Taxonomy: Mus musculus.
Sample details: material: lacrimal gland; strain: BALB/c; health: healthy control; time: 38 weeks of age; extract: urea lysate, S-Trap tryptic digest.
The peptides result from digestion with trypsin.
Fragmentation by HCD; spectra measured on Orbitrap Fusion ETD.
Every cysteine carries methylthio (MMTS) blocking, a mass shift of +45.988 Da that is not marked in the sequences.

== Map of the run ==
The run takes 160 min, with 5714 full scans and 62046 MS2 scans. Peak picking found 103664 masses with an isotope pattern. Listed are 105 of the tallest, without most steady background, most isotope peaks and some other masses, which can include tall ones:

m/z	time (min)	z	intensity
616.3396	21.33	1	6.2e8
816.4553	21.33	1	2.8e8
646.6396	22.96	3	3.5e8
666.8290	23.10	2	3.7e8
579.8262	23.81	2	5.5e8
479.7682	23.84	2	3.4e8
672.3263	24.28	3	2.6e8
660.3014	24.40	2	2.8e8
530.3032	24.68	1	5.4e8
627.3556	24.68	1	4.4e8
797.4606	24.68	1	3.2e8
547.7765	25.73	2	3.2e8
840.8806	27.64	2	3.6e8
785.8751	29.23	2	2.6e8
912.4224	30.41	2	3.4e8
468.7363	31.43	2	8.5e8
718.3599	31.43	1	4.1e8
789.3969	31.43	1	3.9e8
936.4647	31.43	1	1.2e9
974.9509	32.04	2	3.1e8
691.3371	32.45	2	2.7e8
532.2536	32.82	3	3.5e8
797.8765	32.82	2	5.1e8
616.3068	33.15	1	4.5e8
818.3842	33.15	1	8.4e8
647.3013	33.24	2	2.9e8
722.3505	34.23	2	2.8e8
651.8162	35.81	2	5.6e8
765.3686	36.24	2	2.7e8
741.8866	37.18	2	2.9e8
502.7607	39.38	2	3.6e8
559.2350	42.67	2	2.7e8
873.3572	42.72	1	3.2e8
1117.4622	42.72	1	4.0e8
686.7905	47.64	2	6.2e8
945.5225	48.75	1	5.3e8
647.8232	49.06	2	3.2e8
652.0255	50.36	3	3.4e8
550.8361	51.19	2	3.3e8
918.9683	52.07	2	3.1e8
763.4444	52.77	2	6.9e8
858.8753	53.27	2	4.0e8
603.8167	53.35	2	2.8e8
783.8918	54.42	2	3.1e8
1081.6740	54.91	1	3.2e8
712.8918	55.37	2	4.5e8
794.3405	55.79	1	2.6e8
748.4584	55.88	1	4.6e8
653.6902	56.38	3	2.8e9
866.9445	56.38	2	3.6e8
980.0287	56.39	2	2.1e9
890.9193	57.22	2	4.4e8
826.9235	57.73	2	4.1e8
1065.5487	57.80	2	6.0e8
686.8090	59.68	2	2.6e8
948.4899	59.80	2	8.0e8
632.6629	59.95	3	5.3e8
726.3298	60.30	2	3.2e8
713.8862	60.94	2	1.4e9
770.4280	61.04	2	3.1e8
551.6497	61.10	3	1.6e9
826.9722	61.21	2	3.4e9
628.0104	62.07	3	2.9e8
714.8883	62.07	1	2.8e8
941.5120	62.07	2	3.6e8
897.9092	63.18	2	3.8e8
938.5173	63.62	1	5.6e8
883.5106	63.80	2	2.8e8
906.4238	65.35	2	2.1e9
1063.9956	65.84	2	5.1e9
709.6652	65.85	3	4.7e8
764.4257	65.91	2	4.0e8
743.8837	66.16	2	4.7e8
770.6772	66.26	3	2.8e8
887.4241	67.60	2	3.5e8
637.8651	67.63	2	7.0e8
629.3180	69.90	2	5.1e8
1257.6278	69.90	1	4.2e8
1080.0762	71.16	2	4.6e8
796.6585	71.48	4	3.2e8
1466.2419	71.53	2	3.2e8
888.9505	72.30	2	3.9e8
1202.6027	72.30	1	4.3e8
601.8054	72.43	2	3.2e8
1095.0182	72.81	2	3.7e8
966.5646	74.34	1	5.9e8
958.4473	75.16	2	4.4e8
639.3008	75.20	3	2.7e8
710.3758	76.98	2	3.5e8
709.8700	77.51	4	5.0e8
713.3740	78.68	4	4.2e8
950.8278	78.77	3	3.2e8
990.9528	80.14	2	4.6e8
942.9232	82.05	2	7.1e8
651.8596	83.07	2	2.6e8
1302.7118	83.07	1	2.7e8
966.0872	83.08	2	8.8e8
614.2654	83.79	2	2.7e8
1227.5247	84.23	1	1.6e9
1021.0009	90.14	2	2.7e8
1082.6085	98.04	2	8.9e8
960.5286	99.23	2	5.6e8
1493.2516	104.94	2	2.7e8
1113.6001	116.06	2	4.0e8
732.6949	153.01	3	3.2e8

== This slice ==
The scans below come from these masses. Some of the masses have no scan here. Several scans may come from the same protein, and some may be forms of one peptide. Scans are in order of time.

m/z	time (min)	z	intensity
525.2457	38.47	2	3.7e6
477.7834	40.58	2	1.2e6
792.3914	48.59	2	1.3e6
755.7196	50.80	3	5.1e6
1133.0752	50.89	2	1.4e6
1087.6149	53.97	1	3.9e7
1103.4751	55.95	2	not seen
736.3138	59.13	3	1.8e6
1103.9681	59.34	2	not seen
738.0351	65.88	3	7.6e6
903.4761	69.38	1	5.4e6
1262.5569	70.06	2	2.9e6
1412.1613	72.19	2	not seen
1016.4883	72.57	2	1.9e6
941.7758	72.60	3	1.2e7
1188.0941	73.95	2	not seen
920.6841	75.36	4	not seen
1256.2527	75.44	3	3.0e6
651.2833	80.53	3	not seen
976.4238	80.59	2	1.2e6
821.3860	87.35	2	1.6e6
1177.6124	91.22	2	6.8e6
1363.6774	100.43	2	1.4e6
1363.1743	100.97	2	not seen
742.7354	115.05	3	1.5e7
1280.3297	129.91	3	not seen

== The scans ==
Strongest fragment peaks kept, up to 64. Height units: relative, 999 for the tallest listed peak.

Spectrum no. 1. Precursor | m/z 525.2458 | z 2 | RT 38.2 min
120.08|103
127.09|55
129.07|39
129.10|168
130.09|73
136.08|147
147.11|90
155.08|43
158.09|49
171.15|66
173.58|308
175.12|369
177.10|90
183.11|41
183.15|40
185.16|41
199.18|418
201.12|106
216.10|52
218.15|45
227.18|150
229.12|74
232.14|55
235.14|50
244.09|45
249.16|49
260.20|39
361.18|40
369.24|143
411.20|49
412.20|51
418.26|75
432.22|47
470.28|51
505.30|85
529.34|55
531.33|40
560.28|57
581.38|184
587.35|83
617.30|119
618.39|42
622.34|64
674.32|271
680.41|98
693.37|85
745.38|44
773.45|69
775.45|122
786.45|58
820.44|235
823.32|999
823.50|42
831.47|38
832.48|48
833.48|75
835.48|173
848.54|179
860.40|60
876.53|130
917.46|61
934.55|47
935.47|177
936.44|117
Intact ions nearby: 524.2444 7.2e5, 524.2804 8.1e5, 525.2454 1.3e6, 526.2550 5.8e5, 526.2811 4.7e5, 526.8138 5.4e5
Candidate: LLCGGGAAADR [confident, 99%]
Source protein: Aldehyde dehydrogenase, mitochondrial (Aldh2, P47738)
Peak identities: y(1) 175.12; y(3) 361.18; y(4) 432.22; y(6) 560.28; y(7) 617.30; y(8) 674.32; y(9) 823.32; b(2) 227.18; y(1)-NH3 158.09; a(2) 199.18

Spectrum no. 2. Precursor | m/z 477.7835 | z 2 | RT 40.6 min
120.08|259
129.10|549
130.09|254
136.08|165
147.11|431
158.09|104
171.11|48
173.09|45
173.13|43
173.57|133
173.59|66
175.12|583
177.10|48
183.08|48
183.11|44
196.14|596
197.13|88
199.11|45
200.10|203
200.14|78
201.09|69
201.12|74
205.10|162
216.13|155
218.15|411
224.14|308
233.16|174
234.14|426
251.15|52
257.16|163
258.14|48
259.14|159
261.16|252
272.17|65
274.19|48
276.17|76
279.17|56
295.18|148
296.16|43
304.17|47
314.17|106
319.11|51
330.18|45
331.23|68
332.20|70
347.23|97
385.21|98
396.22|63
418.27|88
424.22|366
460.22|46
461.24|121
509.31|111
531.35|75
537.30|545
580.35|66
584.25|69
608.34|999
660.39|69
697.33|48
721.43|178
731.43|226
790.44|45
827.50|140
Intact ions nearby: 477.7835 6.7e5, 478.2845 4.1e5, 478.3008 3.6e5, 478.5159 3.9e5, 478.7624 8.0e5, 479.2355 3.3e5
Candidate: none found

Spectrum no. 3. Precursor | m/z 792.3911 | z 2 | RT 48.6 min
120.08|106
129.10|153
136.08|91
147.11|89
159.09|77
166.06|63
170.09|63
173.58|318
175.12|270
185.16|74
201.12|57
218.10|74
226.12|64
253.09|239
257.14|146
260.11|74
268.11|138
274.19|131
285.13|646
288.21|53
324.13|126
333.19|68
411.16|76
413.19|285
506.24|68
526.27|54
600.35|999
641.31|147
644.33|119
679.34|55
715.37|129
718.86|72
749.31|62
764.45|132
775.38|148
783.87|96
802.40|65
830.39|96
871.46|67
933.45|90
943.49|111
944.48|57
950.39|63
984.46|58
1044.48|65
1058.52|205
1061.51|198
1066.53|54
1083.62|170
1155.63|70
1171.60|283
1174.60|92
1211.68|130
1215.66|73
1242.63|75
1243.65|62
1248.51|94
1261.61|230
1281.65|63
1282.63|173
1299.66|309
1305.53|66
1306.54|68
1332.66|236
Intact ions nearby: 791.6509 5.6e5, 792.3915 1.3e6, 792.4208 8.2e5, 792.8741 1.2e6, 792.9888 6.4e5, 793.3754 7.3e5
Candidate: FHQLDIDDPQSIR [confident, 99%]
Source protein: Carbonyl reductase [NADPH] 3 (Cbr3, Q8K354)
Peak identities: y(1) 175.12; y(2) 288.21; y(5) 600.35; y(6) 715.37; y(7) 830.39; y(8) 943.49; y(9) 1058.52; y(10) 1171.60; y(11) 1299.66; y(12)++ 718.86; b(2) 285.13; b(3) 413.19; b(4) 526.27; b(5) 641.31; b(8) 984.46; y(11)-H2O 1281.65; y(11)-NH3 1282.63; a(2) 257.14; p-NH3++ 783.87; internal SI 201.12; internal PQ 226.12; imm F 120.08
Probably mixed in: DHASIQMNVAEVDR, 2+, precursor 792.87. Ions: b(2) 253.09; b(3) 324.13; b(4) 411.16; y(7) 802.40; y(8) 933.45; y(9) 1061.51; y(10) 1174.60; y(12) 1332.66

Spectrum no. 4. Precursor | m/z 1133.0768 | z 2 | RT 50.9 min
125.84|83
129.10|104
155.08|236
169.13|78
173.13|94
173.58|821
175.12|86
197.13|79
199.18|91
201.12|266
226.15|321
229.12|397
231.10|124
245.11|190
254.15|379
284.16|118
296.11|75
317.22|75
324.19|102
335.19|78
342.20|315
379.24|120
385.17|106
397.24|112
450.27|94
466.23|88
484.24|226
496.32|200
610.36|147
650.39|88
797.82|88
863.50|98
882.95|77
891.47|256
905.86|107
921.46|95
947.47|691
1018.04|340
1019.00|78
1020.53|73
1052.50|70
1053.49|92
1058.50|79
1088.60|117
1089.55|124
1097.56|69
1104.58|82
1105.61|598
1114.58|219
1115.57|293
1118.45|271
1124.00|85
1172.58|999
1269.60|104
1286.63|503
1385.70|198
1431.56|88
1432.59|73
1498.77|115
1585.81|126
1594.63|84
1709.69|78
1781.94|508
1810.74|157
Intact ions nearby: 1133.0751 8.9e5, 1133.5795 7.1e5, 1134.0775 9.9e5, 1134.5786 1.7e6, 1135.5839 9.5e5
Candidate: TEPGVPVSLVNPQPSSGHFSTK [fairly confident, 90%]
Source protein: Leucine--tRNA ligase, cytoplasmic (Lars1, Q8BMJ2)
Peak identities: y(3) 335.19; y(9) 947.47; y(11) 1172.58; y(12) 1286.63; y(13) 1385.70; y(14) 1498.77; y(15) 1585.81; y(17) 1781.94; y(17)++ 891.47; y(20)++ 1018.04; b(2) 231.10; b(4) 385.17; b(5) 484.24; y(1)-H2O 129.10; y(10)-NH3 1058.50; y(12)-NH3 1269.60; y(17)-NH3++ 882.95; b(5)-H2O 466.23; internal PGV 254.15; internal PVS 284.16; internal PVSL 397.24; internal PVSLV 496.32; internal PVSLVN 610.36

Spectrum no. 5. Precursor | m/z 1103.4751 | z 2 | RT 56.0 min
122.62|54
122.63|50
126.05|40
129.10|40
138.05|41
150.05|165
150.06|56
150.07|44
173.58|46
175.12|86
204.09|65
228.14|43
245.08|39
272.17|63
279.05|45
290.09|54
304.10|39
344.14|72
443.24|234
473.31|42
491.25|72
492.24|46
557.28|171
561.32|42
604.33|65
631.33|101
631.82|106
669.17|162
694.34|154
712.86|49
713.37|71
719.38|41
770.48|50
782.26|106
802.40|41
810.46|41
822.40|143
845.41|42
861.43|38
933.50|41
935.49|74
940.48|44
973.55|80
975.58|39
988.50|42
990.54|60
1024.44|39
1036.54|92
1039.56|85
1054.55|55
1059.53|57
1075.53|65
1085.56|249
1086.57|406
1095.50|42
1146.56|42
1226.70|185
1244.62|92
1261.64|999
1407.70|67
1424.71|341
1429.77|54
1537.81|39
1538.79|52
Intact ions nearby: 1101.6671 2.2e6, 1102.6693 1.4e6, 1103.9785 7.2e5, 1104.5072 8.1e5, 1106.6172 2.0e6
Candidate: DMGSCEIYPQTIQHNPNGR [confident, 99%]
Source protein: Coatomer subunit beta' (Copb2, O55029)
Peak identities: y(1) 175.12; y(4) 443.24; y(5) 557.28; y(6) 694.34; y(7) 822.40; y(8) 935.49; y(9) 1036.54; y(11) 1261.64; y(11)++ 631.33; y(12) 1424.71; y(12)++ 712.86; y(13) 1537.81; b(3) 304.10; b(6) 669.17; b(7) 782.26; y(11)-NH3 1244.62; internal CE 279.05; y(11)++ iso1 631.82; y(12)++ iso1 713.37

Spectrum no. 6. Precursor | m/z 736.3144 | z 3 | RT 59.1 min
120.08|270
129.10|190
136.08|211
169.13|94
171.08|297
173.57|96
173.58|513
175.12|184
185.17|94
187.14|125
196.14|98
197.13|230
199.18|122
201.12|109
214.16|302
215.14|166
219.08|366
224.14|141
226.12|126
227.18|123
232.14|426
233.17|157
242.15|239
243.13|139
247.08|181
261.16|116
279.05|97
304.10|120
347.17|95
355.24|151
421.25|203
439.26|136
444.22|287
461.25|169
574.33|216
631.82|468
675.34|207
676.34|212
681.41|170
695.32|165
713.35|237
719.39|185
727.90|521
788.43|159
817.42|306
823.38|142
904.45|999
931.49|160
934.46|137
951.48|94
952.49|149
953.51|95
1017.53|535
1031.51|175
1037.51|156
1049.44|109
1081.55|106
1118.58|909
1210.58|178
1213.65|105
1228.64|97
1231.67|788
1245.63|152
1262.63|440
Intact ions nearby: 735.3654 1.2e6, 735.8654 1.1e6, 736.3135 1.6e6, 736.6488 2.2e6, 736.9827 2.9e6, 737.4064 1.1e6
Against scan 5, the neutral mass is about 0.99 Da heavier. Shared peaks include scan 5's b(3) and y(1). Shifted by that mass: that scan's y(4) to 444.22, y(6) to 695.32, y(7) to 823.38, y(9) to 1037.51, y(11) to 1262.63.
Candidate: DMGSCEIYPQTIQHNPN(deam)GR [confident, 99%]
Source protein: Coatomer subunit beta' (Copb2, O55029)
Peak identities: y(1) 175.12; y(2) 232.14; y(3) 347.17; y(4) 444.22; y(6) 695.32; y(7) 823.38; y(9) 1037.51; y(11) 1262.63; y(11)++ 631.82; y(12)++ 713.35; b(2) 247.08; b(3) 304.10; a(2) 219.08; imm Y 136.08

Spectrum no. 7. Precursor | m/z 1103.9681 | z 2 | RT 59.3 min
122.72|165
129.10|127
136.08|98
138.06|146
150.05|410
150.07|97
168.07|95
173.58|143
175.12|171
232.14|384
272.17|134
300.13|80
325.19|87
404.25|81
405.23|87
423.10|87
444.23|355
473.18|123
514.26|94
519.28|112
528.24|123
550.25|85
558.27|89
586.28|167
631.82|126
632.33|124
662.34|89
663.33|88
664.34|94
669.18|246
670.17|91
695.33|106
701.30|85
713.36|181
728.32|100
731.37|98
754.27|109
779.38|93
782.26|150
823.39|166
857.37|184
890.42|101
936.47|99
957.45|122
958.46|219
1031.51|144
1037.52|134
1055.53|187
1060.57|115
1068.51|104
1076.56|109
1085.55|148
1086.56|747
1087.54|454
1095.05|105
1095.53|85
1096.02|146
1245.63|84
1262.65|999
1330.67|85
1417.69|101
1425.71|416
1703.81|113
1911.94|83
Same neutral mass as scan 6, at another charge and at about the same time. The peaks in common include scan 6's y(2), y(4), y(6), y(7), y(9), y(11), y(11)++ and y(12)++.
Candidate: DMGSCEIYPQTIQHNPN(deam)GR [confident, 99%]
Source protein: Coatomer subunit beta' (Copb2, O55029)
Peak identities: y(1) 175.12; y(2) 232.14; y(4) 444.23; y(5) 558.27; y(6) 695.33; y(7) 823.39; y(8) 936.47; y(9) 1037.52; y(11) 1262.65; y(11)++ 631.82; y(12) 1425.71; y(12)++ 713.36; b(6) 669.18; b(7) 782.26; y(11)-NH3 1245.63; a(7) 754.27; internal GSCE 423.10; imm Y 136.08

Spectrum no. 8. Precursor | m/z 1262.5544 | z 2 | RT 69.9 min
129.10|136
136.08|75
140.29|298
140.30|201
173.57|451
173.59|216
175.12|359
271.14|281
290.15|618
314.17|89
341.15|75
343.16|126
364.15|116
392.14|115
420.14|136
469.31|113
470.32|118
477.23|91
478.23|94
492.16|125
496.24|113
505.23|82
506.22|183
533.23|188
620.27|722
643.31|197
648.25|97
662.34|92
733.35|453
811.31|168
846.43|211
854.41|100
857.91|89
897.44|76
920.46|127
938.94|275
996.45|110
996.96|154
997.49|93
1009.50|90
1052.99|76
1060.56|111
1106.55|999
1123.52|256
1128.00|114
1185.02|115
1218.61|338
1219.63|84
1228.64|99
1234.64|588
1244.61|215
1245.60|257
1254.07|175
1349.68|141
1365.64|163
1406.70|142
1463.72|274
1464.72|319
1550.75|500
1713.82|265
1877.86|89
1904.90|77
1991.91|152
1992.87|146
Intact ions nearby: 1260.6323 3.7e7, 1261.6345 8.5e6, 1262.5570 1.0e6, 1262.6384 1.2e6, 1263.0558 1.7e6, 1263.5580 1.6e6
Candidate: GVNCIDYYSGGDKPYLISGADDR [confident, 99%]
Source protein: Coatomer subunit beta' (Copb2, O55029)
Peak identities: y(1) 175.12; y(2) 290.15; y(6) 620.27; y(7) 733.35; y(8) 846.43; y(9) 1009.50; y(10) 1106.55; y(11) 1234.64; y(12) 1349.68; y(13) 1406.70; y(14) 1463.72; y(15) 1550.75; y(16) 1713.82; y(17)++ 938.94; y(19)++ 1052.99; b(3) 271.14; b(4) 420.14; b(5) 533.23; b(6) 648.25; b(7) 811.31; b(18) 1991.91; b(18)++ 996.45; a(2) 129.10; a(4) 392.14; a(5) 505.23; p-NH3++ 1254.07; internal NCID 492.16; imm Y 136.08; b(18)++ iso1 996.96; y(14) iso1 1464.72

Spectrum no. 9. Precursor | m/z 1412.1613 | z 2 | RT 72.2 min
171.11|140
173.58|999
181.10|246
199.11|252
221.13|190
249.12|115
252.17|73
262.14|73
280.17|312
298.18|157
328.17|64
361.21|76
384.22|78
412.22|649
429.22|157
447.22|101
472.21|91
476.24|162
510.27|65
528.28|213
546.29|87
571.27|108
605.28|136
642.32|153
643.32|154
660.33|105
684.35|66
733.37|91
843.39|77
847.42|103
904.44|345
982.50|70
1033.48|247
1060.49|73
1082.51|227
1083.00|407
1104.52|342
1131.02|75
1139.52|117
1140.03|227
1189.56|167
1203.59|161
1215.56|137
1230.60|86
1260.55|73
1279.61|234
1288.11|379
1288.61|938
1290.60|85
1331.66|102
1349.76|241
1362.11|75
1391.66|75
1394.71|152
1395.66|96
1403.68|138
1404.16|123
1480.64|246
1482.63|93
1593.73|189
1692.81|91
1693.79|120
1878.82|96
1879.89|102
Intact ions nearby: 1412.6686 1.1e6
Candidate: TFPTVNPSTGEVICQVAEGNKEDVDK [confident, 99%]
Source protein: Aldehyde dehydrogenase, mitochondrial (Aldh2, P47738)
Peak identities: y(2) 262.14; y(3) 361.21; y(4) 476.24; y(5) 605.28; y(6) 733.37; y(7) 847.42; y(8) 904.44; y(9) 1033.48; y(10) 1104.52; y(11) 1203.59; y(12) 1331.66; y(13) 1480.64; y(14) 1593.73; y(15) 1692.81; y(20)++ 1082.51; y(21)++ 1139.52; y(24)++ 1288.11; b(2) 249.12; b(4) 447.22; b(5) 546.29; b(6) 660.33; b(12) 1230.60; y(21)-NH3++ 1131.02; y(24)-NH3++ 1279.61; b(3)-H2O 328.17; b(4)-H2O 429.22; b(5)-H2O 528.28; b(6)-H2O 642.32; b(6)-NH3 643.32; a(2) 221.13; p-NH3++ 1403.68; internal VA 171.11; internal PT-H2O 181.10; internal PT 199.11; internal PTV-H2O 280.17; internal PTV 298.18; internal PTVN 412.22; internal PSTGE 472.21; internal PSTGEV 571.27; y(20)++ iso1 1083.00; y(21)++ iso1 1140.03; y(24)++ iso1 1288.61

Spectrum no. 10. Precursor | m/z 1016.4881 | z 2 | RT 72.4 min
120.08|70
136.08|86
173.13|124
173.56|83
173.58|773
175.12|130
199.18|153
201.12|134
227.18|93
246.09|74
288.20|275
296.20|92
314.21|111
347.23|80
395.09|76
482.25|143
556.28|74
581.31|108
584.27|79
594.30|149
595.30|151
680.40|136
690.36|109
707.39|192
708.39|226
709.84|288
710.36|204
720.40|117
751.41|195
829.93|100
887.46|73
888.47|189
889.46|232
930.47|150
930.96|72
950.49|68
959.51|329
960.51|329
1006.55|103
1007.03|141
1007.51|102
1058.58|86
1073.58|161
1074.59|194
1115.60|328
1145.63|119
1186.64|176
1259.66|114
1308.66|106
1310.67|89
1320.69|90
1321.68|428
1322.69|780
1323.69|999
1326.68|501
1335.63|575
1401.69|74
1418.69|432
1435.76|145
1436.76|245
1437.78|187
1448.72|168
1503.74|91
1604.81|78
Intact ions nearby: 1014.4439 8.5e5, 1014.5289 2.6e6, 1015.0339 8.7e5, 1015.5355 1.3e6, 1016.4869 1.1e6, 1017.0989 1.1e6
Candidate: GDSGGPLLCAGVAHGIVSYGR [confident, 99%]
Source protein: Mast cell protease 4 (Mcpt4, P21812)
Peak identities: y(1) 175.12; y(5) 581.31; y(7) 751.41; y(8) 888.47; y(9) 959.51; y(10) 1058.58; y(11) 1115.60; y(12) 1186.64; y(13) 1335.63; y(14) 1448.72; y(16)++ 829.93; y(19)++ 930.47; b(7) 584.27; a(7) 556.28; imm Y 136.08; y(9) iso1 960.51

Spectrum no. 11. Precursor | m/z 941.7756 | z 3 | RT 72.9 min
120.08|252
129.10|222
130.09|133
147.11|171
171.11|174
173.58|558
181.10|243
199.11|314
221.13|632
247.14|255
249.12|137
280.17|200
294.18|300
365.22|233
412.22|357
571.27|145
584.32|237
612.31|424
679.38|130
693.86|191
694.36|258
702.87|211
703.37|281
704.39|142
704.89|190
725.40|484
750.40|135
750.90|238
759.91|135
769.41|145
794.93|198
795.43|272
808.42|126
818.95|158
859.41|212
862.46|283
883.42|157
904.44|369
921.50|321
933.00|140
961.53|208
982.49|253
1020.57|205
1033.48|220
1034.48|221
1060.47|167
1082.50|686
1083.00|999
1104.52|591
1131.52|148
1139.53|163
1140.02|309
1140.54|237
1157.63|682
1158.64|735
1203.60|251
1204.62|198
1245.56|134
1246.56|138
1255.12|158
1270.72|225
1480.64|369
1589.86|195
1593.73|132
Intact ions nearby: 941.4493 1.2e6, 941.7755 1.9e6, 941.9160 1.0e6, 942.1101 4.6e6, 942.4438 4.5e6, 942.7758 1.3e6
The same neutral mass as scan 9, at another charge. The peaks in common include that scan's y(8), y(9), y(10), y(11), y(13), y(14), y(20)++ and y(21)++.
Candidate: TFPTVNPSTGEVICQVAEGNKEDVDK [fairly confident, 90%]
Source protein: Aldehyde dehydrogenase, mitochondrial (Aldh2, P47738)
Peak identities: y(1) 147.11; y(8) 904.44; y(9) 1033.48; y(10) 1104.52; y(11) 1203.60; y(13) 1480.64; y(14) 1593.73; y(20)++ 1082.50; y(21)++ 1139.53; b(2) 249.12; b(11) 1131.52; y(1)-H2O 129.10; y(1)-NH3 130.09; a(2) 221.13; internal PTVN 412.22; internal PSTGEV 571.27; imm F 120.08; y(9) iso1 1034.48; y(20)++ iso1 1083.00
Probably mixed in: VFVEHIHVLENSLAFK, 2+, precursor 941.51. Ions: b(2) 247.14; y(2) 294.18; y(3) 365.22; b(5) 612.31; y(6) 679.38; b(6) 725.40; y(7) 808.42; b(7) 862.46; y(8) 921.50; b(8) 961.53; y(9) 1020.57; y(10) 1157.63; y(11) 1270.72

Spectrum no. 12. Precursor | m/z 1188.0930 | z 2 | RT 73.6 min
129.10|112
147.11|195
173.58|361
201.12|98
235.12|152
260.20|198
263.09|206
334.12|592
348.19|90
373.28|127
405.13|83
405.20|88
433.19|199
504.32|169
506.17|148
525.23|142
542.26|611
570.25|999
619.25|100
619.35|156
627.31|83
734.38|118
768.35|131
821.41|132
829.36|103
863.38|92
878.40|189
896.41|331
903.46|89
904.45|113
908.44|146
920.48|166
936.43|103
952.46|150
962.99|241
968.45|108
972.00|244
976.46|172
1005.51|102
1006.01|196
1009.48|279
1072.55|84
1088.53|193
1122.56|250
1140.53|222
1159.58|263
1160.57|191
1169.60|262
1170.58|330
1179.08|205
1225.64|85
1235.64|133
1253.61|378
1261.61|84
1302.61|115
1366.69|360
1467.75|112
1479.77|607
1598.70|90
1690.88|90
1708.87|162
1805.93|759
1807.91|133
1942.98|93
Candidate: CIAVHPTQPFILTSSDDMLIK [confident, 99%]
Source protein: Coatomer subunit beta' (Copb2, O55029)
Peak identities: y(1) 147.11; y(2) 260.20; y(3) 373.28; y(4) 504.32; y(5) 619.35; y(6) 734.38; y(7) 821.41; y(8) 908.44; y(9) 1009.48; y(10) 1122.56; y(11) 1235.64; y(13) 1479.77; y(15) 1708.87; y(16) 1805.93; y(16)++ 903.46; y(17) 1942.98; y(17)++ 972.00; b(2) 263.09; b(3) 334.12; b(4) 433.19; b(5) 570.25; b(7) 768.35; b(8) 896.41; b(10) 1140.53; b(11) 1253.61; b(11)++ 627.31; b(12) 1366.69; b(13) 1467.75; b(17)++ 936.43; y(1)-H2O 129.10; y(15)-H2O 1690.88; y(17)-H2O++ 962.99; b(8)-H2O 878.40; a(4) 405.20; a(5) 542.26; p-H2O++ 1179.08; internal HP 235.12

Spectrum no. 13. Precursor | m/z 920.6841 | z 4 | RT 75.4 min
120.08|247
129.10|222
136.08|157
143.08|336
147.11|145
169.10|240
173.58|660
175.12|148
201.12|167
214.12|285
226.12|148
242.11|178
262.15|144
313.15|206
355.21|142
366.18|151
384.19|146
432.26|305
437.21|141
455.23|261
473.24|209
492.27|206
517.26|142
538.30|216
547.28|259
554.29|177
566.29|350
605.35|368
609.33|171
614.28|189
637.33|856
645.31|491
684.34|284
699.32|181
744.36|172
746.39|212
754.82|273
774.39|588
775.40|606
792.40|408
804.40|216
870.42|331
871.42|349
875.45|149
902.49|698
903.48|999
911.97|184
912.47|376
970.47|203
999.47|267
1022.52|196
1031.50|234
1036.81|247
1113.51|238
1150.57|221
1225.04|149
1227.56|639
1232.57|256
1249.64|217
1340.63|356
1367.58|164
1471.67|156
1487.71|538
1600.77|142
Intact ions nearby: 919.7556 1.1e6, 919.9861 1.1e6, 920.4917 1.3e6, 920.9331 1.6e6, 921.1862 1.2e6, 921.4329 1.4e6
Candidate: AAATSAVPAPNHQPEVFCNQIFINNEWHDAVSR [confident, 99%]
Source protein: Aldehyde dehydrogenase, mitochondrial (Aldh2, P47738)
Peak identities: y(1) 175.12; y(2) 262.15; y(4) 432.26; y(5) 547.28; y(6) 684.34; y(7) 870.42; y(8) 999.47; y(9) 1113.51; y(10) 1227.56; y(10)++ 614.28; y(11) 1340.63; y(12) 1487.71; y(12)++ 744.36; y(13) 1600.77; y(20)++ 1232.57; y(26)+++ 1036.81; b(2) 143.08; b(3) 214.12; b(6) 473.24; b(5)-H2O 384.19; b(6)-H2O 455.23; b(7)-H2O 554.29; internal PAPNH 517.26; internal PAPNHQ 645.31; imm F 120.08; y(7) iso1 871.42

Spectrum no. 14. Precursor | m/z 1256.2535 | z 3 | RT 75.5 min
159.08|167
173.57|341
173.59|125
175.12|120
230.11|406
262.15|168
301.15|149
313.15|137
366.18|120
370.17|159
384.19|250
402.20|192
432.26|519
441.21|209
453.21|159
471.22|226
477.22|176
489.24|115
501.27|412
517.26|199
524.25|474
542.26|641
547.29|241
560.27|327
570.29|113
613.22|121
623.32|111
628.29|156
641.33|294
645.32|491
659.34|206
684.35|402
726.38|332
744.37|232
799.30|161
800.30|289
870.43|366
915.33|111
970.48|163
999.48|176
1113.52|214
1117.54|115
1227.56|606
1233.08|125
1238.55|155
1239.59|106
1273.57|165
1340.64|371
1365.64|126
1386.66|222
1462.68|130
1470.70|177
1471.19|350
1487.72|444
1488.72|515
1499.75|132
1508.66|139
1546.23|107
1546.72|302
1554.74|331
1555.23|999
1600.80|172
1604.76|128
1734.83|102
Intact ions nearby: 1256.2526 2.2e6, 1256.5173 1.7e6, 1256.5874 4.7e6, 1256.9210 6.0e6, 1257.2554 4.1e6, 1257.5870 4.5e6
Relative to scan 13, the neutral mass is about 87.03 Da heavier. The peaks in common include that scan's y(7), y(8), y(9), y(10), y(11), y(12), y(12)++ and y(13). Moved by the same mass: scan 13's b(2) to 230.11 (b(3) here), b(3) to 301.15 (b(4) here), b(6) to 560.27 (b(7) here).
Candidate: SAAATSAVPAPNHQPEVFCNQIFINNEWHDAVSR [confident, 99%]
Source protein: Aldehyde dehydrogenase, mitochondrial (Aldh2, P47738)
Peak identities: y(1) 175.12; y(2) 262.15; y(4) 432.26; y(5) 547.29; y(6) 684.35; y(7) 870.43; y(8) 999.48; y(9) 1113.52; y(10) 1227.56; y(11) 1340.64; y(12) 1487.72; y(12)++ 744.37; y(13) 1600.80; y(24)++ 1470.70; y(26)++ 1554.74; b(2) 159.08; b(3) 230.11; b(4) 301.15; b(5) 402.20; b(6) 489.24; b(7) 560.27; b(8) 659.34; y(26)-NH3++ 1546.23; b(5)-H2O 384.19; b(6)-H2O 471.22; b(7)-H2O 542.26; b(8)-H2O 641.33; internal PNHQ 477.22; internal PAPNH 517.26; internal PAPNHQ 645.32; y(24)++ iso1 1471.19; y(12) iso1 1488.72; y(26)-NH3++ iso1 1546.72; y(26)++ iso1 1555.23

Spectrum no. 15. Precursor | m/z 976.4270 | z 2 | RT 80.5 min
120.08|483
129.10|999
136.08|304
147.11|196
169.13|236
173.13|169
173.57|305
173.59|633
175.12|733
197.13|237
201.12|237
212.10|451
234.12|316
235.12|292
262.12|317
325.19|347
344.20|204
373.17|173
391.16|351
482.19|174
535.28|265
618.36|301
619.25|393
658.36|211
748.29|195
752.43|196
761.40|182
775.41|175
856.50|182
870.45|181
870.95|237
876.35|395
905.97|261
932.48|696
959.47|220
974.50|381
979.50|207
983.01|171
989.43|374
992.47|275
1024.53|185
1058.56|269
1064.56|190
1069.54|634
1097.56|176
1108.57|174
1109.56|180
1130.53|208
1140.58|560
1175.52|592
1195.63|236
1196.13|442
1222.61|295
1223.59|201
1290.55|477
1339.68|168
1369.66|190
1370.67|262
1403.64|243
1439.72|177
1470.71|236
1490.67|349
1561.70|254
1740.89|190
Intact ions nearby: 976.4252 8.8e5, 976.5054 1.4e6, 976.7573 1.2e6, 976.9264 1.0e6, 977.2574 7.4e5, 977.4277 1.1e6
Candidate: NFEASLDWLQEHACSR [confident, 99%]
Source protein: Leucine--tRNA ligase, cytoplasmic (Lars1, Q8BMJ2)
Peak identities: y(1) 175.12; y(4) 482.19; y(5) 619.25; y(6) 748.29; y(7) 876.35; y(8) 989.43; y(9) 1175.52; y(10) 1290.55; y(11) 1403.64; y(12) 1490.67; y(13) 1561.70; b(2) 262.12; b(3) 391.16; a(2) 234.12; imm F 120.08

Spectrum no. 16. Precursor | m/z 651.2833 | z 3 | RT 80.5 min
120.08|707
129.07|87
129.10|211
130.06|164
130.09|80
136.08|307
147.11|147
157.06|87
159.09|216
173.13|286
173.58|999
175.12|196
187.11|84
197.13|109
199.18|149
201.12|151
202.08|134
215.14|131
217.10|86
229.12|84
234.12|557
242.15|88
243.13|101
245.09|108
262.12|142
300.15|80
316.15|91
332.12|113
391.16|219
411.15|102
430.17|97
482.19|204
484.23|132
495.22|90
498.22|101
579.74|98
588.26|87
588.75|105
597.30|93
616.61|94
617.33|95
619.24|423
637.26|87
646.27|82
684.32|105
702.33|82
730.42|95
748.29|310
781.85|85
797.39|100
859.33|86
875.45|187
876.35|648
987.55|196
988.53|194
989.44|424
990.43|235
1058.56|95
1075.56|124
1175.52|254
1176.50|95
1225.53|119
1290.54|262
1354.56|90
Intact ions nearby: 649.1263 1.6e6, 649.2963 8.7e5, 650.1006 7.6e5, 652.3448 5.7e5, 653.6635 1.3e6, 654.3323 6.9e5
Same neutral mass as scan 15, in a different charge state and at about the same time. Shared peaks include that scan's y(1), y(4), y(5), y(6), y(7), y(8), y(9) and y(10).
Candidate: NFEASLDWLQEHACSR [confident, 99%]
Source protein: Leucine--tRNA ligase, cytoplasmic (Lars1, Q8BMJ2)
Peak identities: y(1) 175.12; y(3) 411.15; y(4) 482.19; y(5) 619.24; y(6) 748.29; y(7) 876.35; y(8) 989.44; y(8)++ 495.22; y(9) 1175.52; y(9)++ 588.26; y(10) 1290.54; b(2) 262.12; b(3) 391.16; y(7)-NH3 859.33; y(7)-NH3++ 430.17; y(9)-NH3++ 579.74; y(10)-NH3++ 637.26; b(2)-NH3 245.09; a(2) 234.12; internal SL-CO 173.13; internal SL 201.12; internal LD 229.12; internal LQ 242.15; internal SLD 316.15; imm F 120.08; imm W 159.09

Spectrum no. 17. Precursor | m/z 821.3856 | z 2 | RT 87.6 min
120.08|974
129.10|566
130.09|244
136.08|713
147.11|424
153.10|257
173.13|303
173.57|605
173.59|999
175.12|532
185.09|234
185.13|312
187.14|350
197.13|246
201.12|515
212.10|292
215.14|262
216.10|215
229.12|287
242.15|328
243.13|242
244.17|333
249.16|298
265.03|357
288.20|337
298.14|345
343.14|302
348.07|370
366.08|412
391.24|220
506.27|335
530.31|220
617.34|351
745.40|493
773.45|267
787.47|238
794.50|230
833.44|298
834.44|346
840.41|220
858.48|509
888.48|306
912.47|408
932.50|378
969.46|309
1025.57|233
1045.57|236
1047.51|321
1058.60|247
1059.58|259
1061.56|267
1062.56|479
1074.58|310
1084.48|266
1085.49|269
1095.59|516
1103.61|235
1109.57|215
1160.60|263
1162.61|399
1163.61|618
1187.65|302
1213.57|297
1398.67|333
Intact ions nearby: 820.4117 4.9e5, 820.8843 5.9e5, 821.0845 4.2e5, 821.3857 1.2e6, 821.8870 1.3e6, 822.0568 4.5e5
Candidate: CDTLTEVDLVDLMK at M+1 [confident, 99%]
Source protein: Carbonyl reductase [NADPH] 3 (Cbr3, Q8K354)
Peak identities: y(1) 147.11; y(3) 391.24; y(4) 506.27; y(7) 833.44; y(9) 1061.56; y(10) 1162.61; b(2) 265.03; b(3) 366.08; y(1)-H2O 129.10; y(1)-NH3 130.09; b(3)-H2O 348.07; y(7) iso1 834.44; y(9) iso1 1062.56; y(10) iso1 1163.61

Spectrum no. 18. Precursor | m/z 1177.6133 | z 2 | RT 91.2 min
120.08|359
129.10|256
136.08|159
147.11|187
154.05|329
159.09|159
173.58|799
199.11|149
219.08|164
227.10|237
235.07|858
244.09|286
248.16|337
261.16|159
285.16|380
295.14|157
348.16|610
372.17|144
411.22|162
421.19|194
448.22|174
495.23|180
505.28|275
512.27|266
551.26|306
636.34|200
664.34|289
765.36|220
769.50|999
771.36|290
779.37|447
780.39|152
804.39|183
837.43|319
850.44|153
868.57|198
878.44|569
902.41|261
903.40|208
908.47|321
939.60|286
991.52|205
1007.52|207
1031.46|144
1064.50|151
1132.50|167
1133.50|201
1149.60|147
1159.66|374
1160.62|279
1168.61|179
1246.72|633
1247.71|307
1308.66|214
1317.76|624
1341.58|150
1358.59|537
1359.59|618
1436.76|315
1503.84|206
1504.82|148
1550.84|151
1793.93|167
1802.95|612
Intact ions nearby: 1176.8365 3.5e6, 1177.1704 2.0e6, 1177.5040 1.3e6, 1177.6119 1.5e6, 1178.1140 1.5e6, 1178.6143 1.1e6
Candidate: FFGSLPDSWASGYAVPVVTVVR [fairly confident, 90%]
Source protein: Protein HTATIP2 (Htatip2, Q9Z2G9)
Peak identities: y(7) 769.50; y(8) 868.57; y(9) 939.60; y(12) 1246.72; y(13) 1317.76; y(14) 1503.84; y(17) 1802.95; b(2) 295.14; b(4)-H2O 421.19; p-H2O++ 1168.61; imm F 120.08; imm Y 136.08; imm W 159.09
Probably mixed in: GVQYLNEIKDSVVAGFQWATK, 2+, precursor 1177.11. Ions: y(1) 147.11; y(2) 248.16; b(3) 285.16; b(4) 448.22; y(4) 505.28; b(7) 804.39; y(7) 837.43; y(8) 908.47; y(12) 1308.66; y(13) 1436.76

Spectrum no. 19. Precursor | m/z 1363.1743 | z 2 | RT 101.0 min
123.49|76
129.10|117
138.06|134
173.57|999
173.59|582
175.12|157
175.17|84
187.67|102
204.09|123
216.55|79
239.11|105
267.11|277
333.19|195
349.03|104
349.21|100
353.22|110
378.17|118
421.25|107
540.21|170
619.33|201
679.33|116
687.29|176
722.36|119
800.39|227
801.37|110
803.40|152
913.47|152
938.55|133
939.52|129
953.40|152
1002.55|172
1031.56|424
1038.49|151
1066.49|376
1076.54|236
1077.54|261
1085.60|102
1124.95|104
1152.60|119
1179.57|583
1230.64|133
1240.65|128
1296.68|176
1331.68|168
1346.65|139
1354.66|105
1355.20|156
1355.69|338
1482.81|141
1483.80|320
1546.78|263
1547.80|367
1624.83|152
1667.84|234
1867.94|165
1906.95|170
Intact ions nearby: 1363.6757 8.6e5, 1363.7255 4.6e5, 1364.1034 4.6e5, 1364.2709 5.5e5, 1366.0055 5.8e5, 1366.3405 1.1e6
Candidate: HEPVGVCGQIIPWNFPLLM(ox)QAWK [fairly confident, 90%]
Source protein: Aldehyde dehydrogenase, mitochondrial (Aldh2, P47738)
Peak identities: y(2) 333.19; y(5) 679.33; y(8) 1002.55; y(12) 1546.78; b(2) 267.11; b(6) 619.33; b(9) 953.40; b(10) 1066.49; b(11) 1179.57; y(1)-H2O 129.10; y(8)-CH4SO 938.55; a(2) 239.11; a(10) 1038.49; p-NH3++ 1354.66; y(12) iso1 1547.80

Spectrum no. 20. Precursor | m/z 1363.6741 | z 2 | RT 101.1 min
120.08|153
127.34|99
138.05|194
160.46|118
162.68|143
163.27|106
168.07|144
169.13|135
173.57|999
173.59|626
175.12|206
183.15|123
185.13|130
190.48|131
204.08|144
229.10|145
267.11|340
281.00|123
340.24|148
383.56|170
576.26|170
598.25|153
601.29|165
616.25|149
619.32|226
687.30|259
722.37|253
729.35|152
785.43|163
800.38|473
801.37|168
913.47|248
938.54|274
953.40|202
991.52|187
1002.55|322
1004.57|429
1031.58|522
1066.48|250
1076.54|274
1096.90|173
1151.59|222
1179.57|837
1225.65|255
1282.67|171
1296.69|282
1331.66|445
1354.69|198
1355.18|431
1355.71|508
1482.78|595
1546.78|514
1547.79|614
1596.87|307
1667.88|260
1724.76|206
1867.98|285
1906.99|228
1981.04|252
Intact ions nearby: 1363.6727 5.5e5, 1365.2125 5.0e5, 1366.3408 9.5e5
Candidate: HEPVGVCGQIIPWNFPLLM(ox)QAWK at M+1 [leaning, 75%]; or HEPVGVCGQIIPWNFP(ox)LLMQAWK at M+1 [doubtful, 5%]; or anything else [doubtful, 20%]
Source protein: Aldehyde dehydrogenase, mitochondrial (Aldh2, P47738)
Peak identities (best match): y(8) 1002.55; y(12) 1546.78; b(2) 267.11; b(6) 619.32; b(9) 953.40; b(10) 1066.48; b(11) 1179.57; y(8)-CH4SO 938.54; y(12)-CH4SO 1482.78; imm F 120.08; y(12) iso1 1547.79

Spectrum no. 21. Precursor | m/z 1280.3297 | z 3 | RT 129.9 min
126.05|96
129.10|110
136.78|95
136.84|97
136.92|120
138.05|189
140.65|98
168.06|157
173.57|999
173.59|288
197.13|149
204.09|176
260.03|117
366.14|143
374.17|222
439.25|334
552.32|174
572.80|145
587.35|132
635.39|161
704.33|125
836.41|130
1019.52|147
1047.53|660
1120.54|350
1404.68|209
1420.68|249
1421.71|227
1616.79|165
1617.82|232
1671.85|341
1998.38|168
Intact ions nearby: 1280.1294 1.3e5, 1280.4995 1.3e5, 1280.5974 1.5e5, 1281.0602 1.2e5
Candidate: FGIRDDMVLPFEPVPVLEIPGIGNLPAVTVCDELK [tentative, 60%]; or anything else [tentative, 40%]
Source protein: Leucine--tRNA ligase, cytoplasmic (Lars1, Q8BMJ2), if the peptide is right
Peak identities: y(10) 1120.54; y(13) 1404.68; y(16) 1671.85; y(16)++ 836.41; b(6) 704.33; b(9) 1047.53; b(10)++ 572.80; b(12) 1420.68; b(14) 1616.79; y(1)-H2O 129.10; b(18)-NH3++ 1019.52; internal PFE 374.17; internal PVLE 439.25

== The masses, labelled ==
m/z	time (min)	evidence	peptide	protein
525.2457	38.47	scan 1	LLCGGGAAADR	Aldh2
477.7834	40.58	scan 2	not assigned	-
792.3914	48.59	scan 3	FHQLDIDDPQSIR	Cbr3
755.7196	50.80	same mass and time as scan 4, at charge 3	TEPGVPVSLVNPQPSSGHFSTK	Lars1
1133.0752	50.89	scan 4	TEPGVPVSLVNPQPSSGHFSTK	Lars1
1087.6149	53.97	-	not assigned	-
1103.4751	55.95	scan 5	DMGSCEIYPQTIQHNPNGR	Copb2
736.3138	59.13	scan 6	DMGSCEIYPQTIQHNPN(deam)GR	Copb2
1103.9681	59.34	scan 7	DMGSCEIYPQTIQHNPN(deam)GR	Copb2
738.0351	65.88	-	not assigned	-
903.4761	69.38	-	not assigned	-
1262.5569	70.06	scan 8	GVNCIDYYSGGDKPYLISGADDR	Copb2
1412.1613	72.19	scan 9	TFPTVNPSTGEVICQVAEGNKEDVDK	Aldh2
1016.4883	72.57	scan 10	GDSGGPLLCAGVAHGIVSYGR	Mcpt4
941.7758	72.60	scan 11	TFPTVNPSTGEVICQVAEGNKEDVDK	Aldh2
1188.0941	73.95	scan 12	CIAVHPTQPFILTSSDDMLIK	Copb2
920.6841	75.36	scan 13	AAATSAVPAPNHQPEVFCNQIFINNEWHDAVSR	Aldh2
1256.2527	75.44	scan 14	SAAATSAVPAPNHQPEVFCNQIFINNEWHDAVSR	Aldh2
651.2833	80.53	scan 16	NFEASLDWLQEHACSR	Lars1
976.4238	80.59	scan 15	NFEASLDWLQEHACSR	Lars1
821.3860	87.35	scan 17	CDTLTEVDLVDLMK at M+1	Cbr3
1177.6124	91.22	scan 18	FFGSLPDSWASGYAVPVVTVVR	Htatip2
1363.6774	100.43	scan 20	HEPVGVCGQIIPWNFPLLM(ox)QAWK at M+1 (site uncertain)	Aldh2
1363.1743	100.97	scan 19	HEPVGVCGQIIPWNFPLLM(ox)QAWK	Aldh2
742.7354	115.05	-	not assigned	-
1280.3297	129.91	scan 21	FGIRDDMVLPFEPVPVLEIPGIGNLPAVTVCDELK (uncertain)	Lars1, if the peptide is right

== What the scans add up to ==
- Scans 1, 9, 11, 13, 14, 19 and 20: 5 peptides of Aldehyde dehydrogenase, mitochondrial (Aldh2, P47738). These scans cover residues 20-53, 55-80, 175-197 and 386-396 of its 519 residues.
- Scans 3 and 17: 2 peptides of Carbonyl reductase [NADPH] 3 (Cbr3, Q8K354). These scans cover residues 59-71 and 160-173 of its 277 residues.
- Scans 4, 15 and 16: 2 peptides of Leucine--tRNA ligase, cytoplasmic (Lars1, Q8BMJ2). These scans cover residues 562-577 and 1065-1086 of its 1178 residues. Scan 21 may belong here too.
- Scans 5, 6, 7, 8 and 12: 3 peptides of Coatomer subunit beta' (Copb2, O55029). These scans cover residues 104-124, 187-209 and 347-365 of its 905 residues.